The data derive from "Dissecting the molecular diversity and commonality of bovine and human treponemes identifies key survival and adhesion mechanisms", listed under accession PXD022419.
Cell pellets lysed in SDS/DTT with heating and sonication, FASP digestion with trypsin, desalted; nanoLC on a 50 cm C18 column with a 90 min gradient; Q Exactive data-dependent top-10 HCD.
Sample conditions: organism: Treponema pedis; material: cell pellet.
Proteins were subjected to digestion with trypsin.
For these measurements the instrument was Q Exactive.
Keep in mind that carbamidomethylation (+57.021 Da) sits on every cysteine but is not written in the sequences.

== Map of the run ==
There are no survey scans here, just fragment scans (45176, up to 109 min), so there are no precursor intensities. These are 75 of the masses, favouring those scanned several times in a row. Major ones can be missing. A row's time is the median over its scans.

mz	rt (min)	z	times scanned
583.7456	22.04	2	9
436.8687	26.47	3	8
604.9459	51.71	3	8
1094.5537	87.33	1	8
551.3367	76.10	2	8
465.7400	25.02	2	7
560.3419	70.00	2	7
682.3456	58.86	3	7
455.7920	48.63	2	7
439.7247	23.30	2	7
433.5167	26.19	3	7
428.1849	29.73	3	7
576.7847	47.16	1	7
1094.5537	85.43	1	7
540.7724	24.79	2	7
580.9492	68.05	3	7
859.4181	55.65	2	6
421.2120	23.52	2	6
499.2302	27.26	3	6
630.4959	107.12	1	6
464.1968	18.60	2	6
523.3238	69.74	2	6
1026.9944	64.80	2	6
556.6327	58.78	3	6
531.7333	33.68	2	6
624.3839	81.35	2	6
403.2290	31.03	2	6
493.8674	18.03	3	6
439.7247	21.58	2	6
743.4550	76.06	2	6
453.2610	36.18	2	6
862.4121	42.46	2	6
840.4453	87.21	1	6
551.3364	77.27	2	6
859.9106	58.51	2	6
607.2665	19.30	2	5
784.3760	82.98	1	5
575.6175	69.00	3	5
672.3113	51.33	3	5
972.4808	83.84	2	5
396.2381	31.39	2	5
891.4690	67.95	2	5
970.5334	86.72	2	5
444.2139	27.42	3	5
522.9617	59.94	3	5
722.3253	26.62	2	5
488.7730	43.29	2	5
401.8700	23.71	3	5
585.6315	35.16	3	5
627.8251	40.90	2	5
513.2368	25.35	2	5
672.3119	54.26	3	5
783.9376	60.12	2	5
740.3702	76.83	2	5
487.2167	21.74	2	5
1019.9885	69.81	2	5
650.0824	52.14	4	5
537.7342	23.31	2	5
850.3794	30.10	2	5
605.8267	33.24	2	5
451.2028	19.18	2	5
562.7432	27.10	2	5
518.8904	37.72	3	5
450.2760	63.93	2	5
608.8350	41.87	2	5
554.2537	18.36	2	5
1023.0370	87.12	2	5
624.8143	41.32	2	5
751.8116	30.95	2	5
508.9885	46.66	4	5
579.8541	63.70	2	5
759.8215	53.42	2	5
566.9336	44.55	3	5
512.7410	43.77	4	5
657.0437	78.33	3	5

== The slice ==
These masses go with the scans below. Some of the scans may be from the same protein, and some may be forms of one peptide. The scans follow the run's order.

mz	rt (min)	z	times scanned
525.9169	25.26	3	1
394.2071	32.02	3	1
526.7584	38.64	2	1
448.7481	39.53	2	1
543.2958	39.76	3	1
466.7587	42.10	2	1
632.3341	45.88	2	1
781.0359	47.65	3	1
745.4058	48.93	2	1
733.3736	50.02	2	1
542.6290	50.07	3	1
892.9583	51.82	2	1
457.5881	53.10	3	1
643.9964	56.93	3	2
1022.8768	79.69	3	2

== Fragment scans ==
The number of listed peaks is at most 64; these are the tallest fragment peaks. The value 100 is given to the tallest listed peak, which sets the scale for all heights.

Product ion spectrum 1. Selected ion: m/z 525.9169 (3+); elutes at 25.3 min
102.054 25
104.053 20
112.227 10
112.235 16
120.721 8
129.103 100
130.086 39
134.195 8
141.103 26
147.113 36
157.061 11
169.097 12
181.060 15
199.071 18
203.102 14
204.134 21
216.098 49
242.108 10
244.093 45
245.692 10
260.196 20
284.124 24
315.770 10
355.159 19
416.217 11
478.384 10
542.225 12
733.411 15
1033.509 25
Peaks accounted for:
m/z 147.11: y(1)
m/z 260.20: y(2)
m/z 733.41: y(6)
m/z 1033.51: y(9)
m/z 244.09: b(2)
m/z 129.10: y(1)-H2O
m/z 130.09: y(1)-NH3
m/z 216.10: a(2)
m/z 284.12: internal PAD
m/z 355.16: internal PADA
m/z 102.05: imm(E)
m/z 104.05: imm(M)
Possible identities:
1) NEMPADANTEDKLK, high

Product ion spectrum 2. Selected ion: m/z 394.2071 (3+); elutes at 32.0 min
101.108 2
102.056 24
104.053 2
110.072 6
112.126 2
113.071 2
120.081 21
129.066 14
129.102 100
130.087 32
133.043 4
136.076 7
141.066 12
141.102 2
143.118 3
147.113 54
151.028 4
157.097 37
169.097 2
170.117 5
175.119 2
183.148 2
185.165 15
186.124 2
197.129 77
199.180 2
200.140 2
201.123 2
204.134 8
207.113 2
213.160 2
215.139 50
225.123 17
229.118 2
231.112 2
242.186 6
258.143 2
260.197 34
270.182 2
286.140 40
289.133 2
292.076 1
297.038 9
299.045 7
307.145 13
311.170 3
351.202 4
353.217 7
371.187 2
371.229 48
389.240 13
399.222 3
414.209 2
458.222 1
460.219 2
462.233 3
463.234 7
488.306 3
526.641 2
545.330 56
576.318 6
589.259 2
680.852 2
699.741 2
Peaks accounted for:
m/z 147.11: y(1)
m/z 204.13: y(2)
m/z 351.20: y(3)
m/z 200.14: b(2)
m/z 460.22: b(4)
m/z 589.26: b(5)
m/z 129.10: y(1)-H2O
m/z 130.09: y(1)-NH3
m/z 186.12: y(2)-H2O
m/z 462.23: y(4)-NH3
m/z 311.17: b(3)-H2O
m/z 101.11: a(1)
m/z 102.06: imm(E)
m/z 104.05: imm(M)
m/z 120.08: imm(F)
Possible identities:
1) KAEMEIQFGK, very high

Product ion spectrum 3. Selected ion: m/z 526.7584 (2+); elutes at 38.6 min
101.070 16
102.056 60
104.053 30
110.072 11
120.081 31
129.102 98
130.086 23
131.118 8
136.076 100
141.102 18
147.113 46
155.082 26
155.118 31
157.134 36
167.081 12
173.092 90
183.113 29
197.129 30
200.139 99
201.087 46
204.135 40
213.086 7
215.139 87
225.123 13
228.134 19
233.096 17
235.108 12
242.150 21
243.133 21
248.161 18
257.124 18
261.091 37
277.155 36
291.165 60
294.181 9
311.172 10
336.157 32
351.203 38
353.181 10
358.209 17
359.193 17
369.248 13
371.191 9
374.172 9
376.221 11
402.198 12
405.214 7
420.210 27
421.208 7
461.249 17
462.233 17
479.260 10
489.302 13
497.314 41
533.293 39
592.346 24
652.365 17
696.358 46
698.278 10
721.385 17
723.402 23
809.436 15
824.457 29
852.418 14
Against scan 2, the neutral mass is about 128.10 Da lighter. Recurring here: scan 2's y(1), y(2) and y(3).
Peaks accounted for:
m/z 147.11: y(1)
m/z 204.14: y(2)
m/z 351.20: y(3)
m/z 479.26: y(4)
m/z 592.35: y(5)
m/z 721.39: y(6)
m/z 852.42: y(7)
m/z 201.09: b(2)
m/z 129.10: y(1)-H2O
m/z 130.09: y(1)-NH3
m/z 461.25: y(4)-H2O
m/z 462.23: y(4)-NH3
m/z 173.09: a(2)
m/z 353.18: internal EIQ-H2O
m/z 371.19: internal EIQ
m/z 374.17: internal MEI
m/z 101.07: imm(Q)
m/z 102.06: imm(E)
m/z 104.05: imm(M)
m/z 120.08: imm(F)
Possible identities:
1) AEMEIQFGK, very high

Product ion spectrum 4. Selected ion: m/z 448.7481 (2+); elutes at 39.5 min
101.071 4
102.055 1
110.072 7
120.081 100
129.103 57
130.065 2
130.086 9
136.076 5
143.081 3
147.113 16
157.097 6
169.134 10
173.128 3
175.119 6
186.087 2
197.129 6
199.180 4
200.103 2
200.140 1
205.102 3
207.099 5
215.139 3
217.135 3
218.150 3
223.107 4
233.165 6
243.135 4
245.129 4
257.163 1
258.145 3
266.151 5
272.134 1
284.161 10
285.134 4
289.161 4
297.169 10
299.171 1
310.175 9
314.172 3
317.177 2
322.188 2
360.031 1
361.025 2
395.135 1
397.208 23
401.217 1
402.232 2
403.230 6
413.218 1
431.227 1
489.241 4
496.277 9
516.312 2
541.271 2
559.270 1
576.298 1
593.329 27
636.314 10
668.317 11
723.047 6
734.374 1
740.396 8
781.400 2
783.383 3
Peaks accounted for:
m/z 147.11: y(1)
m/z 310.18: y(2)
m/z 397.21: y(3)
m/z 496.28: y(4)
m/z 593.33: y(5)
m/z 297.17: y(5)^2
m/z 740.40: y(6)
m/z 157.10: b(2)
m/z 401.22: b(4)
m/z 130.09: y(1)-NH3
m/z 576.30: y(5)-NH3
m/z 129.10: a(2)
m/z 169.13: internal PV-CO
m/z 197.13: internal PV
m/z 217.14: internal FP-CO
m/z 245.13: internal FP
m/z 266.15: internal PVS-H2O
m/z 284.16: internal PVS
m/z 431.23: internal FPVS
m/z 120.08: imm(F)
m/z 136.08: imm(Y)
Possible identities:
1) GVFPVSYK, very high

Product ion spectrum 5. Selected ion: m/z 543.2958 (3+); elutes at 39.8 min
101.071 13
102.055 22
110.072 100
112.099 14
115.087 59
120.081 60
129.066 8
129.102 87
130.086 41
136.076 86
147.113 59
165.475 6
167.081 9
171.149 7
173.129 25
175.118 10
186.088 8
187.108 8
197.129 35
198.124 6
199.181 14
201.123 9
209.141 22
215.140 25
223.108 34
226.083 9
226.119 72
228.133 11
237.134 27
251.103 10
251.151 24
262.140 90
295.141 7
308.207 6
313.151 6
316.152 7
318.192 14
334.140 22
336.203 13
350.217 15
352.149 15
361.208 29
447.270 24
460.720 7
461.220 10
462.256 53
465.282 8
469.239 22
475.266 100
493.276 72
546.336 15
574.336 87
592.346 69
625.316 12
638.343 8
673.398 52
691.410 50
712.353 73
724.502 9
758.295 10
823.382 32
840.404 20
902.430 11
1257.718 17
Peaks accounted for:
m/z 147.11: y(1)
m/z 262.14: y(2)
m/z 361.21: y(3)
m/z 462.26: y(4)
m/z 625.32: y(5)
m/z 712.35: y(6)
m/z 840.40: y(7)
m/z 469.24: y(8)^2
m/z 493.28: b(4)
m/z 592.35: b(5)
m/z 691.41: b(6)
m/z 129.10: y(1)-H2O
m/z 130.09: y(1)-NH3
m/z 823.38: y(7)-NH3
m/z 460.72: y(8)-NH3^2
m/z 475.27: b(4)-H2O
m/z 574.34: b(5)-H2O
m/z 673.40: b(6)-H2O
m/z 102.06: a(1)
m/z 215.14: a(2)
m/z 465.28: a(4)
m/z 173.13: internal TV-CO
m/z 197.13: internal VP
m/z 198.12: internal PQ-CO
m/z 201.12: internal TV
m/z 209.14: internal HV-CO
m/z 223.11: internal SY-CO
m/z 226.12: internal PQ
m/z 237.13: internal HV
m/z 251.10: internal SY
m/z 251.15: internal IH
m/z 295.14: internal PQS-H2O
m/z 313.15: internal PQS
m/z 316.15: internal TVD
m/z 334.14: internal SYT-H2O
m/z 336.20: internal HVV
m/z 350.22: internal IHV
m/z 352.15: internal SYT
m/z 101.07: imm(Q)
m/z 110.07: imm(H)
m/z 136.08: imm(Y)
Possible identities:
1) EIIHVVPQSYTVDK, very high

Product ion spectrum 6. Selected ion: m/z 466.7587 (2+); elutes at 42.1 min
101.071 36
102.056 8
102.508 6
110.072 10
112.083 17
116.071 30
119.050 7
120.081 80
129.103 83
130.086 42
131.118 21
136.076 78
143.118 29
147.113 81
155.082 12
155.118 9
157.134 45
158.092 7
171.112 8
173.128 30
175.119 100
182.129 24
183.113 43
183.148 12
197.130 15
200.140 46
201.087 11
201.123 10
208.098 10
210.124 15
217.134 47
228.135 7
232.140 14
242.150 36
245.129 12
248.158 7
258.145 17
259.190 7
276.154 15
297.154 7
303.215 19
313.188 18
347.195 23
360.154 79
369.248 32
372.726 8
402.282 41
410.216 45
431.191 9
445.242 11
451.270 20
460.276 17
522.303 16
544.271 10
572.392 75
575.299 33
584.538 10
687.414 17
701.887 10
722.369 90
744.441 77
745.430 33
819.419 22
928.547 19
Peaks accounted for:
m/z 147.11: y(1)
m/z 276.15: y(2)
m/z 347.20: y(3)
m/z 460.28: y(4)
m/z 575.30: y(5)
m/z 722.37: y(6)
m/z 819.42: y(7)
m/z 410.22: y(7)^2
m/z 129.10: y(1)-H2O
m/z 130.09: y(1)-NH3
m/z 258.15: y(2)-H2O
m/z 183.15: a(2)
m/z 360.15: internal PFD
m/z 102.06: imm(E)
m/z 120.08: imm(F)
Possible identities:
1) IPFDIAEK, very high

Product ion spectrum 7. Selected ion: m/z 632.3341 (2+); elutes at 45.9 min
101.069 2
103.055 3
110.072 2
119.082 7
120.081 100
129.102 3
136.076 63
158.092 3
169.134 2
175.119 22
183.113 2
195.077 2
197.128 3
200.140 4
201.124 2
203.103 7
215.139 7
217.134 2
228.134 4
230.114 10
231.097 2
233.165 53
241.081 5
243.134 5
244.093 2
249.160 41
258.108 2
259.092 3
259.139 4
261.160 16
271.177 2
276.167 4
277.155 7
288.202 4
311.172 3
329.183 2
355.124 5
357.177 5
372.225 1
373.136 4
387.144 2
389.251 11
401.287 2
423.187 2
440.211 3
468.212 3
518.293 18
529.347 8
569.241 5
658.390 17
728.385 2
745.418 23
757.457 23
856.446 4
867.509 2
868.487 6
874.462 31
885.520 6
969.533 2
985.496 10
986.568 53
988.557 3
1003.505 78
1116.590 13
Peaks accounted for:
m/z 175.12: y(1)
m/z 276.17: y(2)
m/z 389.25: y(3)
m/z 518.29: y(4)
m/z 745.42: y(6)
m/z 874.46: y(7)
m/z 1003.51: y(8)
m/z 1116.59: y(9)
m/z 261.16: b(2)
m/z 158.09: y(1)-NH3
m/z 259.14: y(2)-NH3
m/z 372.23: y(3)-NH3
m/z 856.45: y(7)-H2O
m/z 985.50: y(8)-H2O
m/z 233.17: a(2)
m/z 197.13: internal LT-H2O
m/z 200.14: internal NI-CO
m/z 215.14: internal LT
m/z 228.13: internal NI
m/z 231.10: internal EE-CO
m/z 241.08: internal EE-H2O
m/z 243.13: internal LE
m/z 244.09: internal EN
m/z 259.09: internal EE
m/z 355.12: internal EEN-H2O
m/z 357.18: internal ENI
m/z 373.14: internal EEN
m/z 120.08: imm(F)
Possible identities:
1) FLEENIELTR, very high
Likely co-fragmented peptide: YITQVEQIIR (2+, m/z 631.86): b(2) 277.16, y(2) 288.20, y(3) 401.29, y(4) 529.35, y(5) 658.39, y(6) 757.46, y(7) 885.52, y(8) 986.57

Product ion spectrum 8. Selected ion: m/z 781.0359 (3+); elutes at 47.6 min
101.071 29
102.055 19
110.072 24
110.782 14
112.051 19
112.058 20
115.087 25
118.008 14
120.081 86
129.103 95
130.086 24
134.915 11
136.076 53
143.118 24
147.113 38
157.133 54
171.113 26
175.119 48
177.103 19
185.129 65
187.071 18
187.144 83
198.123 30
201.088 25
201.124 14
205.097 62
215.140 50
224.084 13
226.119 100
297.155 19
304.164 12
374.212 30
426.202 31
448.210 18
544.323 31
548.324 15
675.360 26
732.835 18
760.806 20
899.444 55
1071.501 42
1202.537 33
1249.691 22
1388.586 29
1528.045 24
Peaks accounted for:
m/z 175.12: y(1)
m/z 374.21: y(3)
m/z 544.32: y(5)
m/z 675.36: y(6)
m/z 899.44: y(8)
m/z 1071.50: y(10)
m/z 1202.54: y(11)
m/z 1388.59: y(13)
m/z 185.13: b(2)
m/z 157.13: a(2)
m/z 297.16: internal PQA
m/z 101.07: imm(Q)
m/z 102.06: imm(E)
m/z 110.07: imm(H)
Possible identities:
1) ALTPQAEIEGEMGDSHMGLQAR, high

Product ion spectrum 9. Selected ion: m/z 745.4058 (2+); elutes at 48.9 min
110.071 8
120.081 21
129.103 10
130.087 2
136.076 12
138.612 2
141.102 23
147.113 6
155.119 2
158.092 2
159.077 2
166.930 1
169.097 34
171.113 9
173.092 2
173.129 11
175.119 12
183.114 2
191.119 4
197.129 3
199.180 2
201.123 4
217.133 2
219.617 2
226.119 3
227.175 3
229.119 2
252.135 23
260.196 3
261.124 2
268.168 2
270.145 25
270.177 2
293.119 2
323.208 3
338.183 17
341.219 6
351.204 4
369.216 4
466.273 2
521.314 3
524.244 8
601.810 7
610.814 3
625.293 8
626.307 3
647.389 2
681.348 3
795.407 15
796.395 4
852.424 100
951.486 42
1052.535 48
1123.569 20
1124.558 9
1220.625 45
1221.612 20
Peaks accounted for:
m/z 175.12: y(1)
m/z 338.18: y(2)
m/z 524.24: y(4)
m/z 625.29: y(5)
m/z 795.41: y(7)
m/z 852.42: y(8)
m/z 951.49: y(9)
m/z 1052.54: y(10)
m/z 1123.57: y(11)
m/z 1220.63: y(12)
m/z 610.81: y(12)^2
m/z 171.11: b(2)
m/z 270.18: b(3)
m/z 158.09: y(1)-NH3
m/z 601.81: y(12)-H2O^2
m/z 521.31: b(6)-H2O
m/z 141.10: internal PA-CO
m/z 159.08: internal TG
m/z 169.10: internal PA
m/z 173.09: internal AT
m/z 173.13: internal TV-CO
m/z 183.11: internal TV-H2O
m/z 197.13: internal VP
m/z 201.12: internal TV
m/z 252.14: internal PAT-H2O
m/z 270.15: internal PAT
m/z 136.08: imm(Y)
Possible identities:
1) LGVPATVGGLTGEYR, very high

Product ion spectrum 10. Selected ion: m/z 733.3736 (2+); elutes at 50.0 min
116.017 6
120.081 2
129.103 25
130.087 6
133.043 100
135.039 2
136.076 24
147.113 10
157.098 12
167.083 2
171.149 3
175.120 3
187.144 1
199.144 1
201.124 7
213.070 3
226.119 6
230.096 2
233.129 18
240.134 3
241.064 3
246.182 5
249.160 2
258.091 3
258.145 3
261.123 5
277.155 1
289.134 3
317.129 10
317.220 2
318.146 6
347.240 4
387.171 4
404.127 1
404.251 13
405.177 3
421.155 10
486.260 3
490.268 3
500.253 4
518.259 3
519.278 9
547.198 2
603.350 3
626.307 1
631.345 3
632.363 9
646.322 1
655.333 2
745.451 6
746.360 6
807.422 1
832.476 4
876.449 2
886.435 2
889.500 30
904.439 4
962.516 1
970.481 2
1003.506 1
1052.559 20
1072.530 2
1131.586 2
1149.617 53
Peaks accounted for:
m/z 147.11: y(1)
m/z 246.18: y(2)
m/z 317.22: y(3)
m/z 404.25: y(4)
m/z 519.28: y(5)
m/z 632.36: y(6)
m/z 745.45: y(7)
m/z 832.48: y(8)
m/z 889.50: y(9)
m/z 1052.56: y(10)
m/z 1149.62: y(11)
m/z 655.33: y(12)^2
m/z 157.10: b(2)
m/z 317.13: b(3)
m/z 130.09: y(1)-NH3
m/z 646.32: y(12)-H2O^2
m/z 129.10: a(2)
m/z 289.13: a(3)
m/z 201.12: internal SL
m/z 230.10: internal CP-CO
m/z 233.13: internal PY-CO
m/z 240.13: internal GSL-H2O
m/z 258.09: internal CP
m/z 258.15: internal GSL
m/z 261.12: internal PY
m/z 318.15: internal PYG
m/z 405.18: internal PYGS
m/z 421.16: internal CPY
m/z 518.26: internal PYGSL
m/z 631.35: internal PYGSLL
m/z 133.04: imm(C(cam))
m/z 136.08: imm(Y)
Possible identities:
1) GVCPYGSLLDSAVK, very high

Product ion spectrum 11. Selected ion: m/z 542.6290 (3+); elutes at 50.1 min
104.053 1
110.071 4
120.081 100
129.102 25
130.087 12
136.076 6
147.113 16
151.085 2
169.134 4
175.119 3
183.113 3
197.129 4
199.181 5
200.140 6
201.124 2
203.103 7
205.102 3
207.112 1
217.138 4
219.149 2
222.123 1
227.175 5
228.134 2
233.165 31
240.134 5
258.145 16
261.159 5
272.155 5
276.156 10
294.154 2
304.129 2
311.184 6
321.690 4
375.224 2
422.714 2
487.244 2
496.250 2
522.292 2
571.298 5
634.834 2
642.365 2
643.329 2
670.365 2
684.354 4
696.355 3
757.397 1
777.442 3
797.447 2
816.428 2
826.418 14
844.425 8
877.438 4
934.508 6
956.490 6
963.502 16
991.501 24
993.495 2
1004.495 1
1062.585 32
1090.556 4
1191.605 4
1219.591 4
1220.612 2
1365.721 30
Peaks accounted for:
m/z 147.11: y(1)
m/z 276.16: y(2)
m/z 375.22: y(3)
m/z 522.29: y(4)
m/z 696.36: y(6)
m/z 634.83: y(11)^2
m/z 1365.72: y(12)
m/z 261.16: b(2)
m/z 129.10: y(1)-H2O
m/z 130.09: y(1)-NH3
m/z 258.15: y(2)-H2O
m/z 233.17: a(2)
m/z 311.18: internal PGR
m/z 571.30: internal PGRPY
m/z 670.37: internal PGRPYV
m/z 120.08: imm(F)
m/z 136.08: imm(Y)
Possible identities:
1) LFPGRPYVSSFVEK, very high

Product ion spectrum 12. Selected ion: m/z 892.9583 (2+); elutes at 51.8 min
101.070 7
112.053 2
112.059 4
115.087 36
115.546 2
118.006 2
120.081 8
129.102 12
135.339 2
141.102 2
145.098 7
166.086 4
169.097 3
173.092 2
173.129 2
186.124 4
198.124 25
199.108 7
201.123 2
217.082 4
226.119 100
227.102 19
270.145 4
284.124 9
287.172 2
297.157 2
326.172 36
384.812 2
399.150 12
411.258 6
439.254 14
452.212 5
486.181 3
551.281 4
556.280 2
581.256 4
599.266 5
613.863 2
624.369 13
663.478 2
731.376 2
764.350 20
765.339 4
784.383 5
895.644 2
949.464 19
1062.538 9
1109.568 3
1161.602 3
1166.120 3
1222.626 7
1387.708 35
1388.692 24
Peaks accounted for:
m/z 166.09: y(1)
m/z 764.35: y(7)
m/z 949.46: y(9)
m/z 1062.54: y(10)
m/z 1161.60: y(11)
m/z 1387.71: y(13)
m/z 173.09: b(2)
m/z 270.15: b(3)
m/z 145.10: a(2)
m/z 284.12: internal PAD
m/z 297.16: internal APQ
m/z 326.17: internal PEV
m/z 399.15: internal PADD
m/z 439.25: internal PEVI
m/z 452.21: internal PQPE
m/z 486.18: internal PADDS
m/z 551.28: internal PQPEV
m/z 599.27: internal PADDSL
m/z 624.37: internal PEVIGK
m/z 101.07: imm(Q)
m/z 120.08: imm(F)
Possible identities:
1) TAPQPEVIGKPADDSLF, very high

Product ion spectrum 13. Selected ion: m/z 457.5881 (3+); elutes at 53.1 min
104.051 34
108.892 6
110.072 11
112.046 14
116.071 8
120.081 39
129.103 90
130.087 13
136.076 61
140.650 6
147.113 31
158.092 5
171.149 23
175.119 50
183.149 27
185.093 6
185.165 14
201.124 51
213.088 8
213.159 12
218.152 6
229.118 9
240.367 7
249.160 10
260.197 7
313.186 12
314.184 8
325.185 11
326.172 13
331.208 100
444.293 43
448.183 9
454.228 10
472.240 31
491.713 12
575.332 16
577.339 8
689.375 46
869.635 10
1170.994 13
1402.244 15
Peaks accounted for:
m/z 175.12: y(1)
m/z 331.21: y(3)
m/z 444.29: y(4)
m/z 575.33: y(5)
m/z 689.38: y(6)
m/z 229.12: b(2)
m/z 472.24: b(4)
m/z 158.09: y(1)-NH3
m/z 314.18: y(3)-NH3
m/z 454.23: b(4)-H2O
m/z 201.12: a(2)
m/z 185.09: internal DP-CO
m/z 213.09: internal DP
m/z 325.19: internal PLN
m/z 326.17: internal DPL
m/z 104.05: imm(M)
Possible identities:
1) DIKDPLNMIGVR, very high

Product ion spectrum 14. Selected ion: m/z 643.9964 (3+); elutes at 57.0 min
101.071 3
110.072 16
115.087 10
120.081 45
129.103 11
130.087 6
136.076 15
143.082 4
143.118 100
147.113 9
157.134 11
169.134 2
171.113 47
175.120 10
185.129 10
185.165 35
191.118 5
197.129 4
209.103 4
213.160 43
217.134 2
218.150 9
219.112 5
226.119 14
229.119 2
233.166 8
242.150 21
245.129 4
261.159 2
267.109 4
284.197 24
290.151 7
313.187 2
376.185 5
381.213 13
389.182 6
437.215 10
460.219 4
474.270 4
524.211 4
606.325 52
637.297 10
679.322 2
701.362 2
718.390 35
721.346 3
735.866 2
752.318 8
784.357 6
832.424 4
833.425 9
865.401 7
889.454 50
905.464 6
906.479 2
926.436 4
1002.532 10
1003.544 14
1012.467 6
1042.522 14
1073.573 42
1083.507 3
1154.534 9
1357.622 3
Peaks accounted for:
m/z 147.11: y(1)
m/z 218.15: y(2)
m/z 381.21: y(3)
m/z 606.33: y(5)
m/z 721.35: y(6)
m/z 905.46: y(8)
m/z 1042.52: y(9)
m/z 679.32: y(12)^2
m/z 735.87: y(13)^2
m/z 171.11: b(2)
m/z 242.15: b(3)
m/z 313.19: b(4)
m/z 129.10: y(1)-H2O
m/z 130.09: y(1)-NH3
m/z 143.12: a(2)
m/z 115.09: internal AA-CO
m/z 143.08: internal AA
m/z 157.13: internal IA-CO
m/z 185.13: internal IA
m/z 191.12: internal AF-CO
m/z 209.10: internal HA
m/z 219.11: internal AF
m/z 226.12: internal PQ
m/z 229.12: internal ID
m/z 233.17: internal FI-CO
m/z 261.16: internal FI
m/z 267.11: internal EH
m/z 290.15: internal AAF
m/z 376.19: internal FID
m/z 389.18: internal PQY
m/z 437.22: internal HALD
m/z 460.22: internal PQYA
m/z 101.07: imm(Q)
m/z 110.07: imm(H)
m/z 120.08: imm(F)
m/z 136.08: imm(Y)
Possible identities:
1) GIAAFIDAEHALDPQYAK, very high
Likely co-fragmented peptide: VIAIGNPFGLER (2+, m/z 643.37): y(1) 175.12, b(2) 213.16, b(3) 284.20, y(4) 474.27, y(6) 718.39, y(8) 889.45, y(9) 1002.53, y(10) 1073.57

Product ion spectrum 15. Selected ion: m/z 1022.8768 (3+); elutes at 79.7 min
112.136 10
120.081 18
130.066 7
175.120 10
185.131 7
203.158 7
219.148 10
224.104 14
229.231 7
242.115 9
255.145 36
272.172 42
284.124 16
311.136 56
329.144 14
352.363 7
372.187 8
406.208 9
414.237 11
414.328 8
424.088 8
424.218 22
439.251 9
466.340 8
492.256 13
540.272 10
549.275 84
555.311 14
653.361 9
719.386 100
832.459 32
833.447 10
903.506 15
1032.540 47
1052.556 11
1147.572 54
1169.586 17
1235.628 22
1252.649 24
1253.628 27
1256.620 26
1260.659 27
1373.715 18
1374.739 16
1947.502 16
Peaks accounted for:
m/z 175.12: y(1)
m/z 272.17: y(2)
m/z 492.26: y(4)
m/z 549.28: y(5)
m/z 719.39: y(7)
m/z 832.46: y(8)
m/z 903.51: y(9)
m/z 1032.54: y(10)
m/z 1147.57: y(11)
m/z 1260.66: y(12)
m/z 1373.72: y(13)
m/z 372.19: b(4)
m/z 540.27: b(6)
m/z 653.36: b(7)
m/z 1052.56: b(11)
m/z 1252.65: b(13)
m/z 255.15: y(2)-NH3
m/z 1235.63: b(13)-NH3
m/z 224.10: internal PSG-H2O
m/z 242.12: internal PSG
m/z 329.14: internal PSGS
m/z 555.31: internal PSGSIL
Possible identities:
1) LGSNPAIGNIDSIPSGSILLDEALGIGGYPR, very high

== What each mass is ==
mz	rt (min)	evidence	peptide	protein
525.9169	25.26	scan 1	NEMPADANTEDKLK	recA
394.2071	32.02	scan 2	KAEMEIQFGK	recA
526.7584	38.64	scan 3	AEMEIQFGK	recA
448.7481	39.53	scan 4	GVFPVSYK	Cell division protein FtsA (S6A1D9)
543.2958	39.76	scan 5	EIIHVVPQSYTVDK	Cell division protein FtsA (S6A1D9)
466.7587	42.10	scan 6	IPFDIAEK	Cell division protein FtsA (S6A1D9)
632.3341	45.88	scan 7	FLEENIELTR	recA
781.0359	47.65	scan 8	ALTPQAEIEGEMGDSHMGLQAR	recA
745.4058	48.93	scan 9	LGVPATVGGLTGEYR	Cell division protein FtsA (S6A1D9)
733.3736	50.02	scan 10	GVCPYGSLLDSAVK	recA
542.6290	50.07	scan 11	LFPGRPYVSSFVEK	recA
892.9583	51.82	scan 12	TAPQPEVIGKPADDSLF	recA
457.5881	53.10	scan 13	DIKDPLNMIGVR	Cell division protein FtsA (S6A1D9)
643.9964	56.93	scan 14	GIAAFIDAEHALDPQYAK	recA
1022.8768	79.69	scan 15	LGSNPAIGNIDSIPSGSILLDEALGIGGYPR	recA

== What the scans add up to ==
- Scans 1, 2, 3, 7, 8, 10, 11, 12, 14 and 15: 10 peptides of Protein RecA (recA, S6A8D0, Treponema pedis). These scans cover residues 6-19, 40-70, 100-117, 160-181, 270-293, 321-330, 340-353 and 392-408 of its 408 residues.
- Scans 4, 5, 6, 9 and 13: 5 peptides of Cell division protein FtsA (sA, S6A1D9, Treponema pedis). These scans cover residues 91-98, 132-145, 148-159, 255-262 and 358-372 of its 419 residues.